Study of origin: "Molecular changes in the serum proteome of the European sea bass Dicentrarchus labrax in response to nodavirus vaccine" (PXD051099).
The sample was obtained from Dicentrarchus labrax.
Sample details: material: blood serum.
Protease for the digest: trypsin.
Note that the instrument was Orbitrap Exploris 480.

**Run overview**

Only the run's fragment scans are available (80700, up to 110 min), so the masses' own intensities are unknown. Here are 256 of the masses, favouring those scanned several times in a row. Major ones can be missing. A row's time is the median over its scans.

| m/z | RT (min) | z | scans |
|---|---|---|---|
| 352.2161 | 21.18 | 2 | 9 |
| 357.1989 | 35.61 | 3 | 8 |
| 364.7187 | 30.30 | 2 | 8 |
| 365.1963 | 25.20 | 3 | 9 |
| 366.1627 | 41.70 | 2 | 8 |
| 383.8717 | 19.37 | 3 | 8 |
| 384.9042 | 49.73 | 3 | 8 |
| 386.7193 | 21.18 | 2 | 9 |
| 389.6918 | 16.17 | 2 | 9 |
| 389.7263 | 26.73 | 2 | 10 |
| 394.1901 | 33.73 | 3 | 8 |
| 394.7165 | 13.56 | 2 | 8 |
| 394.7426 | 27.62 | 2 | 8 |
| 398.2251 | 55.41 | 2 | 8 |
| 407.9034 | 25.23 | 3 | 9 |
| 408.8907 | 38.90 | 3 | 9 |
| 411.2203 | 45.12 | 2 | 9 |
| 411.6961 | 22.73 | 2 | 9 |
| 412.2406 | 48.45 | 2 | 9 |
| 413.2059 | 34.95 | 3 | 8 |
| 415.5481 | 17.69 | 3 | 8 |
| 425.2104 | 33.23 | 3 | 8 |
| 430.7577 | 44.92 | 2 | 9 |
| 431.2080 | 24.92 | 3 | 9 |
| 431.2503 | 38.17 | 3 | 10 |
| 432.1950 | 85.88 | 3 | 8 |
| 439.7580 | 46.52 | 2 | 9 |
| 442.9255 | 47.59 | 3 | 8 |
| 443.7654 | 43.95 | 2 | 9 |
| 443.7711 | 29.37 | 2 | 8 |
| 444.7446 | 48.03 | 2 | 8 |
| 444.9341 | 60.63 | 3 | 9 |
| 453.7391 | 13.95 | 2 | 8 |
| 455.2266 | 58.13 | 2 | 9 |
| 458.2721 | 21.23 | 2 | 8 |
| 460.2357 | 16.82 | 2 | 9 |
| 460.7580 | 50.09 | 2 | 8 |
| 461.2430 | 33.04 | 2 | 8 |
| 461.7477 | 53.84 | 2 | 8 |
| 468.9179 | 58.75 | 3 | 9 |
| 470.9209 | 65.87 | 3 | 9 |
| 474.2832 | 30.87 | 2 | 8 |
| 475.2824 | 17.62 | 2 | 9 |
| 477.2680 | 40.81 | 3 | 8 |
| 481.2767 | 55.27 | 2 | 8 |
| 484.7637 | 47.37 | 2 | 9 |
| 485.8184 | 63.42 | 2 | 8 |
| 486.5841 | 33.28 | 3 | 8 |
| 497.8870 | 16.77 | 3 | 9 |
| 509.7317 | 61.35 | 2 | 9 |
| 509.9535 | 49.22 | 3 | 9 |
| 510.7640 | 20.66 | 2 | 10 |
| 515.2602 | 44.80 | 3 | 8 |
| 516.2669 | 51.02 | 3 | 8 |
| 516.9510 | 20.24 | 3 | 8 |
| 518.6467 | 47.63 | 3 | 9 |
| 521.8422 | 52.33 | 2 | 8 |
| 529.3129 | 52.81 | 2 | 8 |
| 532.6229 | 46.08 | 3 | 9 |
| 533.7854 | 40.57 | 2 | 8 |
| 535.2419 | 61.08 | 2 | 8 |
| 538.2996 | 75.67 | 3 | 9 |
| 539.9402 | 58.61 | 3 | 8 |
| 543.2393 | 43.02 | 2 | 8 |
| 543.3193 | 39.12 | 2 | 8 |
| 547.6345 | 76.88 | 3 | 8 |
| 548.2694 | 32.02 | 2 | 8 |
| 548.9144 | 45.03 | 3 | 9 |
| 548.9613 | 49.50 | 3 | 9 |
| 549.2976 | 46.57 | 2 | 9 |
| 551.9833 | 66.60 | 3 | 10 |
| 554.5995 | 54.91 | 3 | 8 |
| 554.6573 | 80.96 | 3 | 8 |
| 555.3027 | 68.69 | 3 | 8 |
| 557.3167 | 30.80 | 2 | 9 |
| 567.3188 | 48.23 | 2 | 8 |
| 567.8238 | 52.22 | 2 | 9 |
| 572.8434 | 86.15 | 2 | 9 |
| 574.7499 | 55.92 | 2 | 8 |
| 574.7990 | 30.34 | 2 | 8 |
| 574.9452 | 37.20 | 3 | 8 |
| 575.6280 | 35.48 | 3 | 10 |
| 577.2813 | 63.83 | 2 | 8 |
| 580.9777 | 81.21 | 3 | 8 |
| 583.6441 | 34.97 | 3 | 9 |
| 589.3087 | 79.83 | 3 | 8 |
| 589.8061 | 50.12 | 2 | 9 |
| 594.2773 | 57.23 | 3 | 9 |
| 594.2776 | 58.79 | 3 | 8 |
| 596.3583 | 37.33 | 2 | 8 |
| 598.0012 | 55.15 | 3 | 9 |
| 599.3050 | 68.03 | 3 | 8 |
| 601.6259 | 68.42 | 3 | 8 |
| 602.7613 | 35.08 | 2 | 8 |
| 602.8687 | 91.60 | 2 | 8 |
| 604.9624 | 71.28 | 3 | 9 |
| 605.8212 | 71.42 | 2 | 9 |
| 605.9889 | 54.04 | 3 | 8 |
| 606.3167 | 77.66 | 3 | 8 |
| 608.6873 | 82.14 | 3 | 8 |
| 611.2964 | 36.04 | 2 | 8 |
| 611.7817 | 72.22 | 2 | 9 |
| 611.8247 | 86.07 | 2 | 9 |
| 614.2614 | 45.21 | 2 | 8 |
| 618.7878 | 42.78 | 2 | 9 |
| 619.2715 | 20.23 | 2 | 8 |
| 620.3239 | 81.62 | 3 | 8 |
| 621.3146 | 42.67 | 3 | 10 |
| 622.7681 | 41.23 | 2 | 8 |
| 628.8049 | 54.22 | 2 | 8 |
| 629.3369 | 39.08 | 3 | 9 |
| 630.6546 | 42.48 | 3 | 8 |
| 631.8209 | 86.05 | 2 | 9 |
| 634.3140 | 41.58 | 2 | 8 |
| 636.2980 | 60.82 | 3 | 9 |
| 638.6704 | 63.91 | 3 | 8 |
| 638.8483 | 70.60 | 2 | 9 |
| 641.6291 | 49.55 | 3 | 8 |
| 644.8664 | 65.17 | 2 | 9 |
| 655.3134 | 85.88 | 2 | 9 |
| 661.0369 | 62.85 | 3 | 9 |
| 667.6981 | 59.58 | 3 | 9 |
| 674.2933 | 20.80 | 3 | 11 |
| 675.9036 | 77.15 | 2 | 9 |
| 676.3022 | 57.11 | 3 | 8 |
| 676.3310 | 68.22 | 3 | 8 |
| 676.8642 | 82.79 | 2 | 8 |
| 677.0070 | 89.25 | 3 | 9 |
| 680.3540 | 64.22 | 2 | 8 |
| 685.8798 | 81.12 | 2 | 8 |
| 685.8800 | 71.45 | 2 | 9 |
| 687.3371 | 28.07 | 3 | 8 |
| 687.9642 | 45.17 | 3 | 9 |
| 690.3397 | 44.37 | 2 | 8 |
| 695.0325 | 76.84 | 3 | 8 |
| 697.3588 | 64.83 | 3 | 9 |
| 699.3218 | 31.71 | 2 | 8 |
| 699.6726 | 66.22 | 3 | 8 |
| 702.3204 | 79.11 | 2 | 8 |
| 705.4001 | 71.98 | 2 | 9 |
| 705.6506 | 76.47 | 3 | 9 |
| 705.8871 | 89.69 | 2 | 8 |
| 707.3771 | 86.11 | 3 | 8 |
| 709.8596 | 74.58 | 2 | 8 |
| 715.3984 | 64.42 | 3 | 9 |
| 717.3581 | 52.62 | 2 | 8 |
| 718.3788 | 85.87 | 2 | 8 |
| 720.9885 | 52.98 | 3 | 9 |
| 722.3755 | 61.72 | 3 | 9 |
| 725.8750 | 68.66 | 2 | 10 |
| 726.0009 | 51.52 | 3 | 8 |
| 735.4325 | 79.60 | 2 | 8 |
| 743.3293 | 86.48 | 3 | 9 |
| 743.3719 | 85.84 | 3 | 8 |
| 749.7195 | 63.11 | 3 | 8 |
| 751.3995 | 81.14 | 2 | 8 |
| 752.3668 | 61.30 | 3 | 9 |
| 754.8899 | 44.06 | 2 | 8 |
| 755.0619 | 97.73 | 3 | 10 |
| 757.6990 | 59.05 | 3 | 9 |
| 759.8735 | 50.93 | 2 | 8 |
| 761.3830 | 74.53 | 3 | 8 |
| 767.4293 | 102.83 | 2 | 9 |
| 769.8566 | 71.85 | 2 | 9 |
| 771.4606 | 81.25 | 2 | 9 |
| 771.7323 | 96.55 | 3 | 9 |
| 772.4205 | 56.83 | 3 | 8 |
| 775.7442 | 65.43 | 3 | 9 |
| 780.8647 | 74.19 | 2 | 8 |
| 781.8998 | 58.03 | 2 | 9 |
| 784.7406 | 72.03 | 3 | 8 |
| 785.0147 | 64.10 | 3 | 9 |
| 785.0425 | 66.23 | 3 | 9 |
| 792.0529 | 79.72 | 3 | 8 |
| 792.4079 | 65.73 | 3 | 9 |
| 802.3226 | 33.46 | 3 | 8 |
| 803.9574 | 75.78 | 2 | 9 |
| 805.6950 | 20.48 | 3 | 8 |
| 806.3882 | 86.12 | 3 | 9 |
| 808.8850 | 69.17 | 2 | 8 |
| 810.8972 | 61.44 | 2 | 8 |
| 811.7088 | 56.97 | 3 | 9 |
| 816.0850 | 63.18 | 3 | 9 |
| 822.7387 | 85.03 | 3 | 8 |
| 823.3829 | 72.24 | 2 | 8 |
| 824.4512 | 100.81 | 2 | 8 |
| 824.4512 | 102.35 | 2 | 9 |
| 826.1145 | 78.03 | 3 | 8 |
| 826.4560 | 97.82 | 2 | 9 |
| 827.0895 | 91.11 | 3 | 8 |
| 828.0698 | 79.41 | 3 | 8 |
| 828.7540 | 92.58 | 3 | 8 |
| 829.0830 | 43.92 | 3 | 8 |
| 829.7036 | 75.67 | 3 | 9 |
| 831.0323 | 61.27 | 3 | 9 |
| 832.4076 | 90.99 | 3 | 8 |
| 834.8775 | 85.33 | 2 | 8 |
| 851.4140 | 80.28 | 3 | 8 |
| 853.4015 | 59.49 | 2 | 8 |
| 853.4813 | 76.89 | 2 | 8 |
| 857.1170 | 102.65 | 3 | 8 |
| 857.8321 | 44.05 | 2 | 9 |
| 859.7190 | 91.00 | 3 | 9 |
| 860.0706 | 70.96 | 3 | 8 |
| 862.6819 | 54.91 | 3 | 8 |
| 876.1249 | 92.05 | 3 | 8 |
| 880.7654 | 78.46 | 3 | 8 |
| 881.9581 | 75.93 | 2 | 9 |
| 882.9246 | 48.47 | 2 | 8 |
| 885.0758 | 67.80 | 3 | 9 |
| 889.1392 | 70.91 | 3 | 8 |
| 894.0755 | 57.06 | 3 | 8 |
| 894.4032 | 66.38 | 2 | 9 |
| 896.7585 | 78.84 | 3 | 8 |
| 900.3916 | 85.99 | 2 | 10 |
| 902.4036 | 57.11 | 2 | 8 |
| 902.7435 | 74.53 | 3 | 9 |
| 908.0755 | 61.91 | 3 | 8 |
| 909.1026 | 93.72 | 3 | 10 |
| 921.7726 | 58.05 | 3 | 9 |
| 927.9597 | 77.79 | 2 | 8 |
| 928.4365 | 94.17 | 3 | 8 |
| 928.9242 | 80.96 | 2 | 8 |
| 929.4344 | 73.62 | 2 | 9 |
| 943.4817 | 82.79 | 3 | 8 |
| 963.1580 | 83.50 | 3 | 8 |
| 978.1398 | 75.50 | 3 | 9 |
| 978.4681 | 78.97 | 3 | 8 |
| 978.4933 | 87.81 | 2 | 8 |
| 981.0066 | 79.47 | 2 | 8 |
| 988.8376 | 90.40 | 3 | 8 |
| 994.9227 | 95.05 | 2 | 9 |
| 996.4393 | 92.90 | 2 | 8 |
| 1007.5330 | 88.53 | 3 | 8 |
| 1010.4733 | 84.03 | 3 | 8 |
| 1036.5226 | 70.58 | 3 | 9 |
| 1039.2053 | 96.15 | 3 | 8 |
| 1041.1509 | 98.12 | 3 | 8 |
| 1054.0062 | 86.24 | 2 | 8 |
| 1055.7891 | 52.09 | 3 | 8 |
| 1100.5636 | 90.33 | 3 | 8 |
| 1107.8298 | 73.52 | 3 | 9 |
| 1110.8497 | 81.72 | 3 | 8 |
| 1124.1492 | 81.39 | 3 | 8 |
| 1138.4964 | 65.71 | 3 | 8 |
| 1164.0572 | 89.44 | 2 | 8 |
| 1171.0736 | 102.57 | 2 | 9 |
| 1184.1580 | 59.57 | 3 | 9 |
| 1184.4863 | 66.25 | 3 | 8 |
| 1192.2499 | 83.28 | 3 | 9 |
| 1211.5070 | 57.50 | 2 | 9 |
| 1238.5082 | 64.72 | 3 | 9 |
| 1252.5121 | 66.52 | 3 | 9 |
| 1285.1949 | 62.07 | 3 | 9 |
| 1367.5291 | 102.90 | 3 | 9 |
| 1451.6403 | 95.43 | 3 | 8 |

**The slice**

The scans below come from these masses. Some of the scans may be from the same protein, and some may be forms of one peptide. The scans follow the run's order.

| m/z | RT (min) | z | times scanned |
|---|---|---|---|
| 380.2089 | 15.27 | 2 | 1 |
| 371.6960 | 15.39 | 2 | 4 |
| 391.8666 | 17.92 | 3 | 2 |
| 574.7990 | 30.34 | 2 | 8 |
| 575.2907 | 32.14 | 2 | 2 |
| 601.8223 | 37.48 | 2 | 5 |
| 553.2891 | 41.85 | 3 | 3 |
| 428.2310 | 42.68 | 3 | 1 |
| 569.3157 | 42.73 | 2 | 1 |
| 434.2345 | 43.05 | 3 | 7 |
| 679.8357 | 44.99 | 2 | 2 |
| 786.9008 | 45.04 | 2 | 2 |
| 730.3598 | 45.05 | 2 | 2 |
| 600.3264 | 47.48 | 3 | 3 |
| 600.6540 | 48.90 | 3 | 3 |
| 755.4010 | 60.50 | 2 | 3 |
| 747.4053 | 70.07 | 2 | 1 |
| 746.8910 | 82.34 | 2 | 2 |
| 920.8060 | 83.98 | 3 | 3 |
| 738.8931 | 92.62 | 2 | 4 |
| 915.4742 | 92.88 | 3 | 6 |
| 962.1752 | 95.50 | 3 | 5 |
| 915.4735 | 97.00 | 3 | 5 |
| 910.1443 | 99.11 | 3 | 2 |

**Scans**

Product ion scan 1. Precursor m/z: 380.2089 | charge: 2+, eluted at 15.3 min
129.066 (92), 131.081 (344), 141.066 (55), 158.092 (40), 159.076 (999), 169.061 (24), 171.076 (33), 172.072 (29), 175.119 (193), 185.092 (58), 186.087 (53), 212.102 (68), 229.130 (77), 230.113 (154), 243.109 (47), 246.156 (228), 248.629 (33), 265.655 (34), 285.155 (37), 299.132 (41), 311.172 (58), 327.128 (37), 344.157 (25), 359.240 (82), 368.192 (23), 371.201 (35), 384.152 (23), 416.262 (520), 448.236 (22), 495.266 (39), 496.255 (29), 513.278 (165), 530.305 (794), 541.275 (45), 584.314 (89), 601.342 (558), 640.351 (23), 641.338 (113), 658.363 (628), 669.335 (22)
Leading candidate: TGANGIAR
Confidence: 99%
From: Complement C3 (LOC127354389, A0A8C4HN87)
Ions assigned:
129.066,int GA
131.081,a2
141.066,b2-H2O
158.092,y1-NH3
159.076,b2
172.072,int NG
175.119,y1
186.087,int AN
212.102,b3-H2O
229.130,y2-NH3
230.113,b3
243.109,int GAN
246.156,y2
265.655,y5++
285.155,int NGI
327.128,b4-NH3
344.157,b4
359.240,y3
371.201,precursor-H2O++
384.152,b5-NH3
416.262,y4
496.255,b6-H2O
513.278,y5-NH3
530.305,y5
584.314,y6-NH3
601.342,y6
641.338,y7-NH3
658.363,y7

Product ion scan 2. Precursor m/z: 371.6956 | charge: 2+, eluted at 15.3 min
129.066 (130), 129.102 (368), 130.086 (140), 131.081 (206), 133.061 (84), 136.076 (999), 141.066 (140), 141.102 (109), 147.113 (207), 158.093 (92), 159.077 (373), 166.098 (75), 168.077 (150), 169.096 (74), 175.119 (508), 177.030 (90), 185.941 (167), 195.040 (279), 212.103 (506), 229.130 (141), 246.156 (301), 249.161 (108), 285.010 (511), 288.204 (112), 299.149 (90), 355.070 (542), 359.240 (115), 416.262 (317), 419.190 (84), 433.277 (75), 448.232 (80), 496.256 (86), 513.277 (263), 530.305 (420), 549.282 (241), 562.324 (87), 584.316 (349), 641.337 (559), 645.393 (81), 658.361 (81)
Compared with scan 1, the neutral mass is about 17.03 Da lighter. The peaks in common include that scan's b2, y1, y2, y3 and y4. Moved by the same mass: scan 1's y5 to 513.277, y6 to 584.316, y7 to 641.337.
Leading candidate: TGAN[Ammonia-loss]GIAR
Confidence: 70%
From: Complement C3 (LOC127354389, A0A8C4HN87), if the peptide is right
Ions assigned:
129.066,int GA
131.081,a2
141.066,b2-H2O
158.093,y1-NH3
159.077,b2
175.119,y1
212.103,b3-H2O
229.130,y2-NH3
246.156,y2
359.240,y3
416.262,y4
496.256,y5-NH3
513.277,y5
584.316,y6
641.337,y7

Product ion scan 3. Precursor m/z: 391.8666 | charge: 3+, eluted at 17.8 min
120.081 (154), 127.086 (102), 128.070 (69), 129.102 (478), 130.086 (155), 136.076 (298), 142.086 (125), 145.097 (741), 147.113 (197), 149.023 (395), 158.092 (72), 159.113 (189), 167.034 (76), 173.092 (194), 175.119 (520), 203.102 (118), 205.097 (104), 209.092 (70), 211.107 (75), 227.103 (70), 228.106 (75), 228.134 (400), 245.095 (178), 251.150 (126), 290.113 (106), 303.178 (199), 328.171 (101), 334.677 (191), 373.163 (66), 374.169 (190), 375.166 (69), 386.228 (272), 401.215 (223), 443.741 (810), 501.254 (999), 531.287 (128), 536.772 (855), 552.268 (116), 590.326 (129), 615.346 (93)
Leading candidate: TADDRITPER
Confidence: 99%
From: Complement C3 (LOC127354389, A0A8C4HN87)
Ions assigned:
145.097,a2
158.092,y1-NH3
173.092,b2
175.119,y1
209.092,int PE-H2O
227.103,int PE
386.228,y6++
401.215,y3
443.741,y7++
501.254,y8++
536.772,y9++
615.346,y5

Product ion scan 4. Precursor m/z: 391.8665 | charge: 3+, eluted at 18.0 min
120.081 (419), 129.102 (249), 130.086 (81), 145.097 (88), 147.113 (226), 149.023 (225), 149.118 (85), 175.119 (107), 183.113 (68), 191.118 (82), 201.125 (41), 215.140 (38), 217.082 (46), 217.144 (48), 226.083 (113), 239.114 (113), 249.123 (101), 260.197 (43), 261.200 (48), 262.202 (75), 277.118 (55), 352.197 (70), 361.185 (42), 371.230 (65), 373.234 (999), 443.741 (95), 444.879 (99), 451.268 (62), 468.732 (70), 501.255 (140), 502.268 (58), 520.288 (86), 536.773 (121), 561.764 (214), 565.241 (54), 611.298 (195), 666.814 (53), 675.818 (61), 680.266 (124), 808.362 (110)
Same precursor as scan 3 and at about the same time. Shared peaks include that scan's y1, y7++, y8++ and y9++.
Leading candidate: TADDRITPER
Confidence: 90%
From: Complement C3 (LOC127354389, A0A8C4HN87)
Ions assigned:
145.097,a2
175.119,y1
443.741,y7++
501.255,y8++
536.773,y9++

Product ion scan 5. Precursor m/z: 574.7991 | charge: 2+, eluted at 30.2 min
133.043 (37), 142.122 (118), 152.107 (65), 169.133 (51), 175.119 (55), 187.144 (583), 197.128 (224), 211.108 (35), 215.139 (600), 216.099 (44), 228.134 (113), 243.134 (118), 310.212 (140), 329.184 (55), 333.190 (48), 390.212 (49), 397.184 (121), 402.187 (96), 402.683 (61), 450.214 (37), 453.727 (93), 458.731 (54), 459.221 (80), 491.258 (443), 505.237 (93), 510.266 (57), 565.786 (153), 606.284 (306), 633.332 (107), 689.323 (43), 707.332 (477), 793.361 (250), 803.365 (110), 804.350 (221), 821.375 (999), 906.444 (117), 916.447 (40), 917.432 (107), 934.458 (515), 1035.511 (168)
Leading candidate: LTINTDGTTGR
Confidence: 99%
From: Complement C3 (LOC127354389, A0A8C4HN87)
Ions assigned:
175.119,y1
187.144,a2
197.128,b2-H2O
215.139,b2
216.099,int NT
228.134,int IN
310.212,b3-H2O
329.184,int TIN
333.190,y3
402.187,y8-H2O++
458.731,y9-H2O++
459.221,y9-NH3++
491.258,y5
606.284,y6
689.323,y7-H2O
707.332,y7
803.365,y8-H2O
804.350,y8-NH3
821.375,y8
916.447,y9-H2O
917.432,y9-NH3
934.458,y9
1035.511,y10

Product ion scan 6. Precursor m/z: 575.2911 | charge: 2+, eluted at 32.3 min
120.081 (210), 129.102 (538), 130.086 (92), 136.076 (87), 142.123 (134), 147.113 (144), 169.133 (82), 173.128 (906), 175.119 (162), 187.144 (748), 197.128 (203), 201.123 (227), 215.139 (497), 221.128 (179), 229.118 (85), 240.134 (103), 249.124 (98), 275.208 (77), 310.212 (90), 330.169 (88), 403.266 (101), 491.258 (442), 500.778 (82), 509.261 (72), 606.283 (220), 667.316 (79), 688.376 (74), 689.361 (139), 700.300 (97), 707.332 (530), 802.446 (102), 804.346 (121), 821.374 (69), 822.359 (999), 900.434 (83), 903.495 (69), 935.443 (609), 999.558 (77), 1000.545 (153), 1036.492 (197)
Relative to scan 5, the neutral mass is about 0.98 Da heavier. The peaks in common include scan 5's b2, y1, y5, y6 and y7. Shifted by that mass: scan 5's y8 to 822.359, y9 to 935.443, y10 to 1036.492.
Leading candidate: LTIN[Deamidated]TDGTTGR
Confidence: 99%
From: Complement C3 (LOC127354389, A0A8C4HN87)
Ions assigned:
175.119,y1
187.144,a2
197.128,b2-H2O
201.123,int IN[Deamidated]-CO
215.139,b2
229.118,int IN[Deamidated]
310.212,b3-H2O
330.169,int TIN[Deamidated]
491.258,y5
606.283,y6
707.332,y7
804.346,y8-H2O
822.359,y8
900.434,b9-H2O
935.443,y9
1036.492,y10

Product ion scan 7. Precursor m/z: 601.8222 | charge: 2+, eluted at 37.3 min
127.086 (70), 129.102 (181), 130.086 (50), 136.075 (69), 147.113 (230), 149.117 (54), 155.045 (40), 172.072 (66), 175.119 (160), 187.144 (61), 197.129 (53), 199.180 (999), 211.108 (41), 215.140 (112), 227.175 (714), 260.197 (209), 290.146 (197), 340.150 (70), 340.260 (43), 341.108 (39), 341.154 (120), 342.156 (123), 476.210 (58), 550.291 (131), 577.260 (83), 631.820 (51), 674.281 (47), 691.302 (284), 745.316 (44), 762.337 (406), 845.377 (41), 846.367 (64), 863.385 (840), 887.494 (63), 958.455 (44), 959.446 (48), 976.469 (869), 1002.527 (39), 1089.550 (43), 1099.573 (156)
Leading candidate: LIITANTADDR
Confidence: 99%
From: Complement C3 (LOC127354389, A0A8C4HN87)
Ions assigned:
175.119,y1
187.144,int IT-CO
197.129,int IT-H2O
199.180,a2
215.140,int IT
227.175,b2
290.146,y2
340.260,b3
476.210,y4
577.260,y5
691.302,y6
745.316,y7-NH3
762.337,y7
845.377,y8-H2O
846.367,y8-NH3
863.385,y8
958.455,y9-H2O
959.446,y9-NH3
976.469,y9
1089.550,y10

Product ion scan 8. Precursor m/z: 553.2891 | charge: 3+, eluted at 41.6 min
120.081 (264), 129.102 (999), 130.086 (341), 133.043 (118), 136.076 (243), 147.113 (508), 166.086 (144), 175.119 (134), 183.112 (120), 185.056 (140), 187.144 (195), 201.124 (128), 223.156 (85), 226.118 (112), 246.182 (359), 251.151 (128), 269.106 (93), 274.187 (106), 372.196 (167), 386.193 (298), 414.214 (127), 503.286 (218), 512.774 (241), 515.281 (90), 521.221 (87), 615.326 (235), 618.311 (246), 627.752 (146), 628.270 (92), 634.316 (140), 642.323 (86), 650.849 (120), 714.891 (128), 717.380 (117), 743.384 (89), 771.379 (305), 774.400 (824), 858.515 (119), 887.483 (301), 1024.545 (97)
Leading candidate: NN[Deamidated]KYIHIGVDGAEVK
Confidence: 60%
Could also be: N[Deamidated]NKYIHIGVDGAEVK (confidence 40%)
From: Complement C3 (LOC127354389, A0A8C4HN87)
Ions assigned (best match):
129.102,y1-H2O
130.086,y1-NH3
136.076,immonium Y
147.113,y1
223.156,int IH-CO
246.182,y2
251.151,int IH
386.193,b6++
414.214,int YIH
503.286,y5
512.774,y10++
618.311,y6
634.316,b5
642.323,b12++
650.849,y12++
714.891,y13++
717.380,y7
743.384,a6
771.379,b6
774.400,y8
887.483,y9
1024.545,y10

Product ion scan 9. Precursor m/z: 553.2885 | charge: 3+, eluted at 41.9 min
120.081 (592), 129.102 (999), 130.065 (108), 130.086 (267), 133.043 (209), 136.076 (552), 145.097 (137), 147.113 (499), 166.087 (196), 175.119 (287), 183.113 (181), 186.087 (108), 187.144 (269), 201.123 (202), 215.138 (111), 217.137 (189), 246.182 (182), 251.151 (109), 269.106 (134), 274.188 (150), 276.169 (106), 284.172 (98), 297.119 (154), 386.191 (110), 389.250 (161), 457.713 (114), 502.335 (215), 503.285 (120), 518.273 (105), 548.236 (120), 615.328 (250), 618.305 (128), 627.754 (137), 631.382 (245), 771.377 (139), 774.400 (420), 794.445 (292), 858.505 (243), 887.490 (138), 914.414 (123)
Leading candidate: NN[Deamidated]KYIHIGVDGAEVK
Confidence: 45%
Could also be: N[Deamidated]NKYIHIGVDGAEVK (confidence 40%)
From: Complement C3 (LOC127354389, A0A8C4HN87)
Ions assigned (best match):
129.102,y1-H2O
130.086,y1-NH3
136.076,immonium Y
147.113,y1
246.182,y2
386.191,b6++
503.285,y5
618.305,y6
771.377,b6
774.400,y8
887.490,y9

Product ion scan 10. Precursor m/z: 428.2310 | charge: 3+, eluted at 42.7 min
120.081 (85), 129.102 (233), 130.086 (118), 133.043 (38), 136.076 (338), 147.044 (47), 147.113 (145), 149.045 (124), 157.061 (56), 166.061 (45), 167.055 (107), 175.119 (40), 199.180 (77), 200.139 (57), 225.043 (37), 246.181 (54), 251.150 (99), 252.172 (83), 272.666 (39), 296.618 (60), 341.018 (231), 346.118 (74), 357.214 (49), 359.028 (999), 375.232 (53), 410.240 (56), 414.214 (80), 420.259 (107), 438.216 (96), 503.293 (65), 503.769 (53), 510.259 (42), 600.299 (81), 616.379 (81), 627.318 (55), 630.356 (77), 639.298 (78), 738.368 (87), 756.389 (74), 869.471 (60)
Leading candidate: YIHIGVDGAE[Dehydrated]VK
Confidence: 60%
Could also be: YIHIGVD[Dehydrated]GAEVK (confidence 30%)
From: Complement C3 (LOC127354389, A0A8C4HN87)
Ions assigned (best match):
129.102,y1-H2O
130.086,y1-NH3
136.076,immonium Y
147.113,y1
246.181,y2
357.214,y3
410.240,y4-H2O
414.214,b3
503.769,y10++
600.299,y6
756.389,y8
869.471,y9

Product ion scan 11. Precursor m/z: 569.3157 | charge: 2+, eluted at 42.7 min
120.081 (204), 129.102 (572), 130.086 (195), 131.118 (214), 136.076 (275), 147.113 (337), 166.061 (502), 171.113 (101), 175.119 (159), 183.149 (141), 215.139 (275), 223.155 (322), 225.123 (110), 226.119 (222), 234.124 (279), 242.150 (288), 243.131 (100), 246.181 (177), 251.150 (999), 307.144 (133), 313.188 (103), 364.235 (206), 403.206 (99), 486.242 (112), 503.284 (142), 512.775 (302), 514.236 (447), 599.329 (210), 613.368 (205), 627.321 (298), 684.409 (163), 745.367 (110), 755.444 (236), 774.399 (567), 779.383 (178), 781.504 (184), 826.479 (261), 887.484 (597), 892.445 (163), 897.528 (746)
Leading candidate: IHIGVDGAEVK
Confidence: 99%
From: Complement C3 (LOC127354389, A0A8C4HN87)
Ions assigned:
129.102,y1-H2O
130.086,y1-NH3
147.113,y1
223.155,a2
246.181,y2
251.150,b2
364.235,b3
503.284,y5
512.775,y10++
774.399,y8
887.484,y9
892.445,b9

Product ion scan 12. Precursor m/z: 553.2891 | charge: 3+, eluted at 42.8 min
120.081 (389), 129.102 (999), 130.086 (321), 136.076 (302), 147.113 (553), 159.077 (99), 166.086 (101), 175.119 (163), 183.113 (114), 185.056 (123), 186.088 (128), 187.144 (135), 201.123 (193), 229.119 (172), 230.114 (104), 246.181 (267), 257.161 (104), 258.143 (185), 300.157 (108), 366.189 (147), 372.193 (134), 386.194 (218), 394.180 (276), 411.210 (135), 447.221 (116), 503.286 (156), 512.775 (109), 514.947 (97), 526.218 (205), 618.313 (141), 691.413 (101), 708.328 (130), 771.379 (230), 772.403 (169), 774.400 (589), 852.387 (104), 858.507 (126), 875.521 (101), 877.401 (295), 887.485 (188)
Compared with scan 11, this peptide measures about 520.23 Da heavier. The peaks in common include that scan's y1, y2, y5, y8, y9 and y10++. Moved by the same mass: scan 11's b2 to 771.379 (b6 here).
Leading candidate: NN[Deamidated]KYIHIGVDGAEVK
Confidence: 70%
Could also be: N[Deamidated]NKYIHIGVDGAEVK (confidence 30%)
From: Complement C3 (LOC127354389, A0A8C4HN87)
Ions assigned (best match):
129.102,y1-H2O
130.086,y1-NH3
136.076,immonium Y
147.113,y1
246.181,y2
300.157,int AEV
386.194,b6++
503.286,y5
512.775,y10++
618.313,y6
771.379,b6
772.403,y14++
774.400,y8
887.485,y9

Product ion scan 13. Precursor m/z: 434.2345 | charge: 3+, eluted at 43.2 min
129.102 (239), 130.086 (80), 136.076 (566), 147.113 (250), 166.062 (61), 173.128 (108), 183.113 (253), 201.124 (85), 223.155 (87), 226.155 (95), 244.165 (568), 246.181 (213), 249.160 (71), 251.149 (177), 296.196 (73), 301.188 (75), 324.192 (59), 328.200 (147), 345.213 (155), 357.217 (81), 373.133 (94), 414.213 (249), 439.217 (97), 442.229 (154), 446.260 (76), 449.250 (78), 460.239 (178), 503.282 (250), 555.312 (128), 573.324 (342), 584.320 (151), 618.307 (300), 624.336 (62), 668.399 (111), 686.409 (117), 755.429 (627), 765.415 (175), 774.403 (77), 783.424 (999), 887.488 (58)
Against scan 11, the neutral mass is about 163.06 Da heavier. The peaks in common include scan 11's y1, y2, y5, y8 and y9. Moved by the same mass: that scan's b2 to 414.213 (b3 here).
Leading candidate: YIHIGVDGAEVK
Confidence: 99%
From: Complement C3 (LOC127354389, A0A8C4HN87)
Ions assigned:
129.102,y1-H2O
130.086,y1-NH3
136.076,immonium Y
147.113,y1
246.181,y2
249.160,a2
357.217,y3-H2O
373.133,int DGAE
414.213,b3
446.260,y4
503.282,y5
584.320,b5
618.307,y6
774.403,y8
887.488,y9

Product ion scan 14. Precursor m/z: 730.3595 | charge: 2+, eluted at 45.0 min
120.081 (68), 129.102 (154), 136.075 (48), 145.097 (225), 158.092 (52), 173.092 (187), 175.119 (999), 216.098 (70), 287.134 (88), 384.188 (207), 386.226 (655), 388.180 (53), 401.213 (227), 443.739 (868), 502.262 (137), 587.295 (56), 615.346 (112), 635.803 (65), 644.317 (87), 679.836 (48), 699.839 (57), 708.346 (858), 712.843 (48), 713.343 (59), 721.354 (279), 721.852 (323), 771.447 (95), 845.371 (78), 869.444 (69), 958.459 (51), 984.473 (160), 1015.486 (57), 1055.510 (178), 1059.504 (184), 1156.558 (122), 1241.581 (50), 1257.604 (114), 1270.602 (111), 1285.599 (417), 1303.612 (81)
Compared with scan 3, this peptide measures about 286.13 Da heavier. The peaks in common include scan 3's b2, y1, y3, y5, y6++ and y7++. Shifted by that mass, divided by the ion's charge: that scan's y8++ to 644.317 (y11++ here), y9++ to 679.836 (y12++ here).
Leading candidate: TANTADDRITPER
Confidence: 99%
From: Complement C3 (LOC127354389, A0A8C4HN87)
Ions assigned:
145.097,a2
158.092,y1-NH3
173.092,b2
175.119,y1
216.098,int NT
287.134,b3
384.188,y3-NH3
386.226,y6++
388.180,b4
401.213,y3
443.739,y7++
502.262,y4
587.295,y10++
615.346,y5
635.803,y11-NH3++
644.317,y11++
679.836,y12++
721.354,precursor-H2O++
721.852,precursor-NH3++
771.447,y6
845.371,b8
869.444,y7-NH3
958.459,b9
984.473,y8-NH3
1055.510,y9-NH3
1059.504,b10
1156.558,b11
1257.604,a12
1270.602,y11-NH3
1285.599,b12

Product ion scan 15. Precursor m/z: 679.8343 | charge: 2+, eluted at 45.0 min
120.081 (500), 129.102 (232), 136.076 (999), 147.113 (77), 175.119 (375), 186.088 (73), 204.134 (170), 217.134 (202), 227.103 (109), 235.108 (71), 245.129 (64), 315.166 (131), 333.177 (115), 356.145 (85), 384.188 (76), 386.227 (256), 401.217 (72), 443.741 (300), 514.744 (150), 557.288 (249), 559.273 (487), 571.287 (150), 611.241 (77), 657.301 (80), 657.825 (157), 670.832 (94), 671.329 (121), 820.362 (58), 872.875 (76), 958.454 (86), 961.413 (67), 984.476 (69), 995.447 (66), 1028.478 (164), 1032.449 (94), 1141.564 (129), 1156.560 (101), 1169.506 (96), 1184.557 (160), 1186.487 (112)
Against scan 14, this peptide measures about 101.05 Da lighter. The peaks in common include that scan's y1, y3, y6++ and y7++. Moved by the same mass: scan 14's b3 to 186.088 (b2 here), b10 to 958.454 (b9 here), b12 to 1184.557 (b11 here).
Leading candidate: ANTADDRITPER
Confidence: 80%
From: Complement C3 (LOC127354389, A0A8C4HN87), if the peptide is right
Ions assigned:
175.119,y1
186.088,b2
384.188,y3-NH3
386.227,y6++
401.217,y3
443.741,y7++
670.832,precursor-H2O++
671.329,precursor-NH3++
958.454,b9
984.476,y8-NH3
1156.560,y10-NH3
1184.557,b11

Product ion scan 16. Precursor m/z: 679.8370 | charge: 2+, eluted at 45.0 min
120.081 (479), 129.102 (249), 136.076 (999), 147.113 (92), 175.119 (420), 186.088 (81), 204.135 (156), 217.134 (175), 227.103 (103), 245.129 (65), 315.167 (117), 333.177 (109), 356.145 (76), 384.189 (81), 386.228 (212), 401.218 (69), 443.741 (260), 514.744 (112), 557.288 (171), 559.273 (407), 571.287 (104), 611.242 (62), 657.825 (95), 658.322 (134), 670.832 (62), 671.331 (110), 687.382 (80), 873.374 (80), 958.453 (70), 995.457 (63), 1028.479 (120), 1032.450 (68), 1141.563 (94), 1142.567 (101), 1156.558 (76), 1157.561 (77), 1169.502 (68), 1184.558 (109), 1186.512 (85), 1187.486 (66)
Relative to scan 14, the neutral mass is about 101.05 Da lighter. The peaks in common include that scan's y1, y3, y6++ and y7++. Moved by the same mass: that scan's b3 to 186.088 (b2 here), b10 to 958.453 (b9 here), b12 to 1184.558 (b11 here).
Leading candidate: ANTADDRITPER
Confidence: 85%
From: Complement C3 (LOC127354389, A0A8C4HN87)
Ions assigned:
175.119,y1
186.088,b2
384.189,y3-NH3
386.228,y6++
401.218,y3
443.741,y7++
670.832,precursor-H2O++
671.331,precursor-NH3++
958.453,b9
1156.558,y10-NH3
1157.561,y10-NH3 isotope
1184.558,b11

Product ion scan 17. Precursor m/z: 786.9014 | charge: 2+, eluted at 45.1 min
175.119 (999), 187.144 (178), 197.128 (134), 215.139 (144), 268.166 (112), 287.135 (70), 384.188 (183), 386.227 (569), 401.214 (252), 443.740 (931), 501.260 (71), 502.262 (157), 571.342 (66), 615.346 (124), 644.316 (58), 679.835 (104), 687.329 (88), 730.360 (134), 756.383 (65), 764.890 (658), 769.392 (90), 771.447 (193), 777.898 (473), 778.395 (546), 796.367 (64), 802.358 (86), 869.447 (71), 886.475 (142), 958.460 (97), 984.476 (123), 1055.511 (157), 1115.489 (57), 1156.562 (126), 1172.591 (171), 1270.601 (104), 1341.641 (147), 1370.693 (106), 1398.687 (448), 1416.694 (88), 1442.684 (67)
Compared with scan 14, this peptide measures about 113.08 Da heavier. Recurring here: that scan's y1, y3, y4, y5, y6, y7++, y11++ and y12++. Shifted by that mass: that scan's b8 to 958.460 (b9 here), b10 to 1172.591 (b11 here), b12 to 1398.687 (b13 here).
Leading candidate: ITANTADDRITPER
Confidence: 99%
From: Complement C3 (LOC127354389, A0A8C4HN87)
Ions assigned:
175.119,y1
187.144,a2
197.128,b2-H2O
215.139,b2
268.166,b3-H2O
287.135,y2-NH3
384.188,y3-NH3
401.214,y3
443.740,y7++
502.262,y4
615.346,y5
644.316,y11++
679.835,y12++
687.329,b7
730.360,y13++
771.447,y6
777.898,precursor-H2O++
778.395,precursor-NH3++
802.358,b8
869.447,y7-NH3
886.475,y7
958.460,b9
984.476,y8-NH3
1055.511,y9-NH3
1156.562,y10-NH3
1172.591,b11
1270.601,y11-NH3
1341.641,y12-NH3
1370.693,a13
1398.687,b13
1442.684,y13-NH3

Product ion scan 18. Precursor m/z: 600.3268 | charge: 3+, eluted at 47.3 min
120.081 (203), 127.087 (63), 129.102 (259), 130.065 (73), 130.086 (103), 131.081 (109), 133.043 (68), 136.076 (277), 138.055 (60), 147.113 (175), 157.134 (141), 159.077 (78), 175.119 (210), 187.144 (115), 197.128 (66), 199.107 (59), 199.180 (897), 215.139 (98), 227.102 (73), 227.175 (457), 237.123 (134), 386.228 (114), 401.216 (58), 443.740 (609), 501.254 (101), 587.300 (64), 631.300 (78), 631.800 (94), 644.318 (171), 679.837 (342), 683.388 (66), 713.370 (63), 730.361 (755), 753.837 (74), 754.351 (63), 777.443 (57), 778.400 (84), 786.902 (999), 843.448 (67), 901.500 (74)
Against scan 17, the neutral mass is about 226.17 Da heavier. Recurring here: that scan's y1, y3, y7++, y11++, y12++ and y13++.
Leading candidate: LIITANTADDRITPER
Confidence: 99%
From: Complement C3 (LOC127354389, A0A8C4HN87)
Ions assigned:
175.119,y1
187.144,int IT-CO
197.128,int IT-H2O
199.107,int TP
199.180,a2
215.139,int IT
227.102,int PE
227.175,b2
386.228,y6++
401.216,y3
443.740,y7++
501.254,y8++
587.300,y10++
644.318,y11++
679.837,y12++
730.361,y13++
786.902,y14++
843.448,y15++

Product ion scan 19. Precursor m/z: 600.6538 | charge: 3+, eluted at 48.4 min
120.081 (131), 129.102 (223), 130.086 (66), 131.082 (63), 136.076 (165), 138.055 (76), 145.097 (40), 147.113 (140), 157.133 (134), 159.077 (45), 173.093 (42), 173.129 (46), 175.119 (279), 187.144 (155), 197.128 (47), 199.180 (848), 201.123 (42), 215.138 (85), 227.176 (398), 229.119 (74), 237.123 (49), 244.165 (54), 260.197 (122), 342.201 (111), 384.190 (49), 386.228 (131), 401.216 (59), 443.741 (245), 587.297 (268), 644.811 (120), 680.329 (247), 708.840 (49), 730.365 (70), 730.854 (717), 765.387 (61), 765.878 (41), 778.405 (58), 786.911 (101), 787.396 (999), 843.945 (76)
Compared with scan 18, this peptide measures about 0.98 Da heavier. The peaks in common include that scan's b2, y1, y3, y6++, y7++ and y10++. Moved by the same mass, divided by the ion's charge: that scan's y11++ to 644.811, y12++ to 680.329, y13++ to 730.854, y14++ to 787.396, y15++ to 843.945.
Leading candidate: LIITAN[Deamidated]TADDRITPER
Confidence: 99%
From: Complement C3 (LOC127354389, A0A8C4HN87)
Ions assigned:
145.097,int TA-CO
173.093,int TA
175.119,y1
187.144,int IT-CO
197.128,int IT-H2O
199.180,a2
215.138,int IT
227.176,b2
384.190,y3-NH3
386.228,y6++
401.216,y3
443.741,y7++
587.297,y10++
644.811,y11++
680.329,y12++
730.854,y13++
787.396,y14++
843.945,y15++

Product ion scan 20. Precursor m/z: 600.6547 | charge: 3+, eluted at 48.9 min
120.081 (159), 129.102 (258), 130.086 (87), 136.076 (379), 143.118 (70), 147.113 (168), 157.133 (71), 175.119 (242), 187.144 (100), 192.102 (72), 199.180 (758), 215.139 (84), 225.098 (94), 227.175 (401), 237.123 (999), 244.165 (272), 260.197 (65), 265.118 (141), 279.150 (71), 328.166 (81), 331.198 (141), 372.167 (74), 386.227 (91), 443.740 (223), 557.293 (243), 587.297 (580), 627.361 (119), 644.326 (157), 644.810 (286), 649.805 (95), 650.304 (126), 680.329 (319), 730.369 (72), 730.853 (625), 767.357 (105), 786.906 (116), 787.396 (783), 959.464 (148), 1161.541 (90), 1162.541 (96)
Same precursor as scan 19 and at about the same time. Recurring here: that scan's y1, y6++, y7++, y10++, y11++, y12++, y13++ and y14++.
Leading candidate: LIITAN[Deamidated]TADDRITPER
Confidence: 99%
From: Complement C3 (LOC127354389, A0A8C4HN87)
Ions assigned:
175.119,y1
187.144,int IT-CO
199.180,a2
215.139,int IT
227.175,b2
386.227,y6++
443.740,y7++
587.297,y10++
644.810,y11++
680.329,y12++
730.853,y13++
787.396,y14++

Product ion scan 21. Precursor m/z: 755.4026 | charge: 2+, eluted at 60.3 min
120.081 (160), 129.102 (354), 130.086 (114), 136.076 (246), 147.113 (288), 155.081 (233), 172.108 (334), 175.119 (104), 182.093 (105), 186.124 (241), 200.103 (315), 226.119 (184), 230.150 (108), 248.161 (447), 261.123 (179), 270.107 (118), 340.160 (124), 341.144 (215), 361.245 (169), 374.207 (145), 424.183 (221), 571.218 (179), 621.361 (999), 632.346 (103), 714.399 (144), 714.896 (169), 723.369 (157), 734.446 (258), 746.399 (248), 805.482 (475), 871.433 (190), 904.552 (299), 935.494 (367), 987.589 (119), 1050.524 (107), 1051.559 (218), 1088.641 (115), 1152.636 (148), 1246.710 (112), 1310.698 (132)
Leading candidate: QASATM[Oxidation]VALPYITK
Confidence: 99%
From: Complement C3 (LOC127354389, A0A8C4HN87)
Ions assigned:
129.102,y1-H2O
130.086,y1-NH3
136.076,immonium Y
147.113,y1
172.108,a2
182.093,b2-H2O
200.103,b2
230.150,y2-H2O
248.161,y2
261.123,int PY
270.107,b3-NH3
340.160,b4-H2O
341.144,b4-NH3
361.245,y3
374.207,int LPY
621.361,y5
734.446,y6
746.399,precursor-H2O++
805.482,y7
871.433,b9-H2O
904.552,y8
987.589,y9-CH4SO
1088.641,y10-CH4SO
1152.636,y10
1246.710,y12-CH4SO
1310.698,y12

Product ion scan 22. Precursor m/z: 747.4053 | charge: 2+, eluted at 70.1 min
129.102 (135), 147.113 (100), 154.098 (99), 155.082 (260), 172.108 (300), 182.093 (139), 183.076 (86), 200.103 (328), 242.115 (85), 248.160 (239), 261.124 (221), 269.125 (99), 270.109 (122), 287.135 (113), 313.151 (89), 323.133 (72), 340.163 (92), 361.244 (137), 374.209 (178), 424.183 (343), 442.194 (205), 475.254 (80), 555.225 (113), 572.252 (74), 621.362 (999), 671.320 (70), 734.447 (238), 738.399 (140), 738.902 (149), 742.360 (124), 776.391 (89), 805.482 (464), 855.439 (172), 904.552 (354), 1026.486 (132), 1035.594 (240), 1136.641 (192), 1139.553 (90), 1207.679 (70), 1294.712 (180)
Compared with scan 21, the neutral mass is about 15.99 Da lighter. The peaks in common include scan 21's b2, y1, y2, y3, y5, y6, y7 and y8. Moved by the same mass: scan 21's y10 to 1136.641, y12 to 1294.712.
Leading candidate: QASATMVALPYITK
Confidence: 99%
From: Complement C3 (LOC127354389, A0A8C4HN87)
Ions assigned:
129.102,y1-H2O
147.113,y1
172.108,a2
182.093,b2-H2O
183.076,b2-NH3
200.103,b2
248.160,y2
261.124,int PY
269.125,b3-H2O
270.109,b3-NH3
287.135,b3
340.163,b4-H2O
361.244,y3
374.209,int LPY
442.194,b5-NH3
475.254,int PYIT
572.252,b6-H2O
621.362,y5
671.320,b7-H2O
734.447,y6
738.399,precursor-H2O++
738.902,precursor-H2O++ isotope
742.360,b8-H2O
805.482,y7
855.439,b9-H2O
904.552,y8
1035.594,y9
1136.641,y10
1207.679,y11
1294.712,y12

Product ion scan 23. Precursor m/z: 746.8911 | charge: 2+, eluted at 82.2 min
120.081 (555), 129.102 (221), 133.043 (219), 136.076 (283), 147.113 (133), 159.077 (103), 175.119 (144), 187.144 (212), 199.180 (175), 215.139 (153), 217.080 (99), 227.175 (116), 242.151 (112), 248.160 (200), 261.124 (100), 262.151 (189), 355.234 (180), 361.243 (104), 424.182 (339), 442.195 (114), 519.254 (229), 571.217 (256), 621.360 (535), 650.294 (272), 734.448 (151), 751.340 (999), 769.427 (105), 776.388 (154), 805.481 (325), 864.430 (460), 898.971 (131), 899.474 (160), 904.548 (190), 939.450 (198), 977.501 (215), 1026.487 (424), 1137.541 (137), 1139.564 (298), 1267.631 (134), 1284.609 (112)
Compared with scan 21, this peptide measures about 17.02 Da lighter. Recurring here: that scan's y1, y2, y3, y5, y6, y7 and y8.
Leading candidate: [Gln->pyro-Glu]-QASATM[Oxidation]VALPYITK
Confidence: 99%
From: Complement C3 (LOC127354389, A0A8C4HN87)
Ions assigned:
129.102,y1-H2O
136.076,immonium Y
147.113,y1
248.160,y2
361.243,y3
424.182,b5-H2O
442.195,b5
571.217,b6-H2O
621.360,y5
734.448,y6
805.481,y7
904.548,y8
Likely co-fragmented peptide: ILQLSYSLNSEAR [z=2] - y1 175.119, b2 227.175, b3 355.234, y7 776.388, y8 939.450, y9 1026.487, y10 1139.564, y11 1267.631

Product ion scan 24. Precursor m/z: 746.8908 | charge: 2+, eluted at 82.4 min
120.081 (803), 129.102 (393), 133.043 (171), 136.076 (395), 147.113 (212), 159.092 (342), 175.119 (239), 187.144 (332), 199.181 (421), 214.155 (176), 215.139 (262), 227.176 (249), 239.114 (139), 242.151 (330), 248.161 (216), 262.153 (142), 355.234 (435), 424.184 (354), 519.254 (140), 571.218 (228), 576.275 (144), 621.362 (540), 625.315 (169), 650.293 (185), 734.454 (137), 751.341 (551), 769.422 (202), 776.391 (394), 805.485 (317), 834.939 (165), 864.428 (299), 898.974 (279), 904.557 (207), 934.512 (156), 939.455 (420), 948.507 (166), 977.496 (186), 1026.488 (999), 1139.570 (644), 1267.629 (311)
Same precursor as scan 23 and at about the same time. Recurring here: that scan's y1, y2, y5, y6, y7 and y8.
Leading candidate: [Gln->pyro-Glu]-QASATM[Oxidation]VALPYITK
Confidence: 90%
From: Complement C3 (LOC127354389, A0A8C4HN87)
Ions assigned:
129.102,y1-H2O
136.076,immonium Y
147.113,y1
248.161,y2
424.184,b5-H2O
571.218,b6-H2O
621.362,y5
734.454,y6
805.485,y7
904.557,y8
Likely co-fragmented peptide: ILQLSYSLNSEAR [z=2] - y1 175.119, b2 227.176, b3 355.234, y5 576.275, y7 776.391, y8 939.455, y9 1026.488, y10 1139.570, y11 1267.629

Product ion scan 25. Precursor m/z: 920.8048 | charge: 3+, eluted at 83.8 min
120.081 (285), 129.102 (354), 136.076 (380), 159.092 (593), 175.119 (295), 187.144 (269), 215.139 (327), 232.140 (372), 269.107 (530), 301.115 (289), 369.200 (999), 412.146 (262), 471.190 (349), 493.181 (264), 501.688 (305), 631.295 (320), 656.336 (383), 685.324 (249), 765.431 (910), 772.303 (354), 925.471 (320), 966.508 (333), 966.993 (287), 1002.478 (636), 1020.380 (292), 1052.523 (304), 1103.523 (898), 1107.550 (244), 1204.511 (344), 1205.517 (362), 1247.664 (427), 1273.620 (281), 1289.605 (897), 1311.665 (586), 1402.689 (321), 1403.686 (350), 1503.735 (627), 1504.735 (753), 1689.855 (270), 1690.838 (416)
Leading candidate: KVNFYIPPM[Oxidation]EITPSDM[Oxidation]TYLILSR
Confidence: 60%
From: Complement C3 (LOC127354389, A0A8C4HN87), if the peptide is right
Ions assigned:
120.081,immonium F
136.076,immonium Y
175.119,y1
656.336,y11++
765.431,b6
1247.664,y11-CH4SO
1311.665,y11

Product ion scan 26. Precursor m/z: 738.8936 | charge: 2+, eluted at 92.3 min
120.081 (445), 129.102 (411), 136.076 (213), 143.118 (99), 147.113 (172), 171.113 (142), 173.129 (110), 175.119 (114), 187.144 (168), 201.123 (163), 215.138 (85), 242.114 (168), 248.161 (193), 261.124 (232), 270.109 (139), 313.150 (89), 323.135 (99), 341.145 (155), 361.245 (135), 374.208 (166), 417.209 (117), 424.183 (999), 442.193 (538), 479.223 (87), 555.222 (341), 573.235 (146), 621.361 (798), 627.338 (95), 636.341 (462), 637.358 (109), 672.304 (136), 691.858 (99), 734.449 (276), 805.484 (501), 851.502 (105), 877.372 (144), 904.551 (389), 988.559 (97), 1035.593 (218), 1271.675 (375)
Compared with scan 24, the neutral mass is about 15.99 Da lighter. Recurring here: scan 24's y1, y2, y5, y6, y7 and y8.
Leading candidate: [Gln->pyro-Glu]-QASATMVALPYITK
Confidence: 99%
From: Complement C3 (LOC127354389, A0A8C4HN87)
Ions assigned:
129.102,y1-H2O
136.076,immonium Y
143.118,int VA-CO
147.113,y1
171.113,int VA
187.144,int IT-CO
215.138,int IT
242.114,a3
248.161,y2
261.124,int PY
270.109,b3
313.150,a4
323.135,b4-H2O
341.145,b4
361.245,y3
374.208,int LPY
424.183,b5-H2O
442.193,b5
555.222,b6-H2O
573.235,b6
621.361,y5
672.304,b7
734.449,y6
805.484,y7
904.551,y8
1035.593,y9

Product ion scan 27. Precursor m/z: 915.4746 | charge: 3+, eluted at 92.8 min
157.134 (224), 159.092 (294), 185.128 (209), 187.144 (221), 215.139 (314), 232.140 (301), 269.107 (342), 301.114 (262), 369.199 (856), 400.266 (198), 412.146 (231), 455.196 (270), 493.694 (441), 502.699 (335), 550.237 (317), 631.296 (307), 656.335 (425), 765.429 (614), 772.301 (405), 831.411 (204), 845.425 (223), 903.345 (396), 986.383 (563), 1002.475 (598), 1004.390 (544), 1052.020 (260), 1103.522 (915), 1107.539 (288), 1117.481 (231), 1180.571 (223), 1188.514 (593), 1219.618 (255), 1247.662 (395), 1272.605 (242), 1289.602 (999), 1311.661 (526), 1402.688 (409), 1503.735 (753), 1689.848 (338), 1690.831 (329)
Leading candidate: KVNFYIPPMEITPSDM[Oxidation]TYLILSR
Confidence: 60%
From: Complement C3 (LOC127354389, A0A8C4HN87), if the peptide is right
Ions assigned:
656.335,y11++
765.429,b6
1219.618,b10
1247.662,y11-CH4SO
1311.661,y11

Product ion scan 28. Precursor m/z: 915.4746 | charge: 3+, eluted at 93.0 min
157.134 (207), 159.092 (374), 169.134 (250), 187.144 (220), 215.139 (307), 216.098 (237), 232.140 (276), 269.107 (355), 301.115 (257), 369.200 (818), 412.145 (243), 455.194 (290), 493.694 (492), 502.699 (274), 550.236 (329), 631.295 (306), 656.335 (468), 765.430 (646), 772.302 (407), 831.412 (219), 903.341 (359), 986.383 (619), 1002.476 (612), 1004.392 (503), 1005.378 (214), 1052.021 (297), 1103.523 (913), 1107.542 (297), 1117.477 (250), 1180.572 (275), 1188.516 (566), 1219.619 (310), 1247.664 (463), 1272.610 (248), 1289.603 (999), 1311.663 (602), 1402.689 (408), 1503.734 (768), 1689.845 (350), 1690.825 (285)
Leading candidate: KVNFYIPPMEITPSDM[Oxidation]TYLILSR
Confidence: 60%
From: Complement C3 (LOC127354389, A0A8C4HN87), if the peptide is right
Ions assigned:
656.335,y11++
765.430,b6
1219.619,b10
1247.664,y11-CH4SO
1311.663,y11

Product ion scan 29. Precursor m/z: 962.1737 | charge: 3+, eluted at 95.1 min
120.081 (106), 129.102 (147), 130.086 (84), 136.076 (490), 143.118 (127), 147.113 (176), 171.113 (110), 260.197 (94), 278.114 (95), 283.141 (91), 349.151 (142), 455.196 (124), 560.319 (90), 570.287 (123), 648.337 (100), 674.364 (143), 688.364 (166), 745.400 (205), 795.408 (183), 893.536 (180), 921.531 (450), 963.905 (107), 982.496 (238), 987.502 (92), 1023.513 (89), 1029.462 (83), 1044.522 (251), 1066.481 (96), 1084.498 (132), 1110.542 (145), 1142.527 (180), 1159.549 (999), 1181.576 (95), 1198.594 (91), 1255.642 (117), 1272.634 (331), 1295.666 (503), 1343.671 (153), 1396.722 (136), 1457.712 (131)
Leading candidate: RKVNFYIPPMEITPSDMTYLILSR
Confidence: 90%
From: Complement C3 (LOC127354389, A0A8C4HN87)
Ions assigned:
120.081,immonium F
136.076,immonium Y
455.196,int PPME
648.337,y11++
688.364,b11++
893.536,a7
921.531,b7
982.496,y17++
1181.576,y10-NH3
1255.642,b21++
1295.666,y11
1396.722,y12

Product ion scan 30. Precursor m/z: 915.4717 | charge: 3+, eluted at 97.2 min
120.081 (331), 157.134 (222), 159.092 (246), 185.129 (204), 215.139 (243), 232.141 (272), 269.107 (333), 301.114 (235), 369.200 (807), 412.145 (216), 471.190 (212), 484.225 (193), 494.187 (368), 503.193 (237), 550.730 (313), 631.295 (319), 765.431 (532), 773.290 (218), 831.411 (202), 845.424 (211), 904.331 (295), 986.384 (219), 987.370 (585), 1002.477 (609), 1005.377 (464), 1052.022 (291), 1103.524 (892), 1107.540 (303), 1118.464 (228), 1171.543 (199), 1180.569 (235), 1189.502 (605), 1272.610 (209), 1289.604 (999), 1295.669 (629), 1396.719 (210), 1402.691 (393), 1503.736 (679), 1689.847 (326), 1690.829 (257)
Leading candidate: KVNFYIPPM[Oxidation]EITPSDMTYLILSR
Confidence: 60%
From: Complement C3 (LOC127354389, A0A8C4HN87), if the peptide is right
Ions assigned:
120.081,immonium F
765.431,b6
1295.669,y11
1396.719,y12

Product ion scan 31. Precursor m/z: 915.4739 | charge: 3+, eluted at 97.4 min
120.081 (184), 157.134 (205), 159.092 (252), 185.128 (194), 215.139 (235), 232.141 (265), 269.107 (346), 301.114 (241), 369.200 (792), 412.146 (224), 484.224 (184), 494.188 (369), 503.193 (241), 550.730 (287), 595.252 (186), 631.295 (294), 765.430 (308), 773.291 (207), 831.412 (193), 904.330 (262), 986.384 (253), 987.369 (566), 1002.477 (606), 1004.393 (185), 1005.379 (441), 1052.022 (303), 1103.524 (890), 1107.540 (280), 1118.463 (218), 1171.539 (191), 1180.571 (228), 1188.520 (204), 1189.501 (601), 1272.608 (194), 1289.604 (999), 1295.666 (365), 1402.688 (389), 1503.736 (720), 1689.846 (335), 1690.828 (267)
Leading candidate: KVNFYIPPM[Oxidation]EITPSDMTYLILSR
Confidence: 60%
From: Complement C3 (LOC127354389, A0A8C4HN87), if the peptide is right
Ions assigned:
120.081,immonium F
765.430,b6
1295.666,y11

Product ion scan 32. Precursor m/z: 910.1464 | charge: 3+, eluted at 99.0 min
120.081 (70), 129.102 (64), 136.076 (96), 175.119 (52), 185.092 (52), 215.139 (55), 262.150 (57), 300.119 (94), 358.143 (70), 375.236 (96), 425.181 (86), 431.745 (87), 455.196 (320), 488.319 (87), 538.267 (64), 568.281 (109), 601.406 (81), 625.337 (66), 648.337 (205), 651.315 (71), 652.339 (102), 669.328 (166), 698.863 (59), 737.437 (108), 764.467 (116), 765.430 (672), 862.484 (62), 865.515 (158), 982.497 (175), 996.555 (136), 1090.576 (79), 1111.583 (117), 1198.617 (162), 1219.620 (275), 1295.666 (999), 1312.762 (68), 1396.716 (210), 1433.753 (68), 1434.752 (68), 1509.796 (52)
Relative to scan 29, this peptide measures about 156.08 Da lighter. Shared peaks include that scan's y11, y11++, y12 and y17++.
Leading candidate: KVNFYIPPMEITPSDMTYLILSR
Confidence: 90%
From: Complement C3 (LOC127354389, A0A8C4HN87)
Ions assigned:
120.081,immonium F
136.076,immonium Y
175.119,y1
185.092,int PS
215.139,int IT
262.150,y2
300.119,int PSD
358.143,int PME
375.236,y3
425.181,int NFY
431.745,b7++
455.196,int PPME
488.319,y4
538.267,int NFYI
568.281,int PPMEI
601.406,y5
648.337,y11++
652.339,b5
669.328,int PPMEIT
698.863,y12++
737.437,a6
764.467,y6
765.430,b6
862.484,b7
865.515,y7
982.497,y17++
996.555,y8
1090.576,b9
1111.583,y9
1198.617,y10
1219.620,b10
1295.666,y11
1396.716,y12
1433.753,b12
1434.752,b12 isotope
1509.796,y13

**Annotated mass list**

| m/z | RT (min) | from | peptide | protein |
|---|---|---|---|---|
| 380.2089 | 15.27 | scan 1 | TGANGIAR | Complement C3 (A0A8C4HN87) |
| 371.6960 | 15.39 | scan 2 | TGAN[Ammonia-loss]GIAR (uncertain) | Complement C3 (A0A8C4HN87), if the peptide is right |
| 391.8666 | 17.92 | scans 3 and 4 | TADDRITPER | Complement C3 (A0A8C4HN87) |
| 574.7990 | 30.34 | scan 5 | LTINTDGTTGR | Complement C3 (A0A8C4HN87) |
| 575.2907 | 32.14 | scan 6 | LTIN[Deamidated]TDGTTGR | Complement C3 (A0A8C4HN87) |
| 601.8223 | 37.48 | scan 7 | LIITANTADDR | Complement C3 (A0A8C4HN87) |
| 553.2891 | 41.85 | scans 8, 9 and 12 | NN[Deamidated]KYIHIGVDGAEVK (site uncertain) | Complement C3 (A0A8C4HN87) |
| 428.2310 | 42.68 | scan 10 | YIHIGVDGAE[Dehydrated]VK (site uncertain) | Complement C3 (A0A8C4HN87) |
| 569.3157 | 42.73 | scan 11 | IHIGVDGAEVK | Complement C3 (A0A8C4HN87) |
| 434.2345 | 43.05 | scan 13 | YIHIGVDGAEVK | Complement C3 (A0A8C4HN87) |
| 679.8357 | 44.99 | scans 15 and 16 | ANTADDRITPER | Complement C3 (A0A8C4HN87) |
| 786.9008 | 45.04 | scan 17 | ITANTADDRITPER | Complement C3 (A0A8C4HN87) |
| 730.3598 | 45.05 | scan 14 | TANTADDRITPER | Complement C3 (A0A8C4HN87) |
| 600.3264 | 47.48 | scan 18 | LIITANTADDRITPER | Complement C3 (A0A8C4HN87) |
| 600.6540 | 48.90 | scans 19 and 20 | LIITAN[Deamidated]TADDRITPER | Complement C3 (A0A8C4HN87) |
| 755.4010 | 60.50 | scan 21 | QASATM[Oxidation]VALPYITK | Complement C3 (A0A8C4HN87) |
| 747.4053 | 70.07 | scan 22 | QASATMVALPYITK | Complement C3 (A0A8C4HN87) |
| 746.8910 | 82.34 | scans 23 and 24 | [Gln->pyro-Glu]-QASATM[Oxidation]VALPYITK | Complement C3 (A0A8C4HN87) |
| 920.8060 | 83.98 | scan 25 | KVNFYIPPM[Oxidation]EITPSDM[Oxidation]TYLILSR (uncertain) | Complement C3 (A0A8C4HN87), if the peptide is right |
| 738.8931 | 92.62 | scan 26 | [Gln->pyro-Glu]-QASATMVALPYITK | Complement C3 (A0A8C4HN87) |
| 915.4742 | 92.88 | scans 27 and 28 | KVNFYIPPMEITPSDM[Oxidation]TYLILSR (uncertain) | Complement C3 (A0A8C4HN87), if the peptide is right |
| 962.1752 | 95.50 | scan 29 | RKVNFYIPPMEITPSDMTYLILSR | Complement C3 (A0A8C4HN87) |
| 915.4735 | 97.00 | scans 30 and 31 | KVNFYIPPM[Oxidation]EITPSDMTYLILSR (uncertain) | Complement C3 (A0A8C4HN87), if the peptide is right |
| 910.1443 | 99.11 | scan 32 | KVNFYIPPMEITPSDMTYLILSR | Complement C3 (A0A8C4HN87) |

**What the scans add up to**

- Scans 1, 3, 4, 5, 6, 7, 8, 9, 10, 11, 12, 13, 14, 16, 17, 18, 19, 20, 21, 22, 23, 24, 26, 29 and 32: 14 peptides of Complement C3 (LOC127354389, A0A8C4HN87). These scans cover residues 401-464 and 469-492 of its 1641 residues. Scans 2, 15, 25, 27, 28, 30 and 31 may belong here too.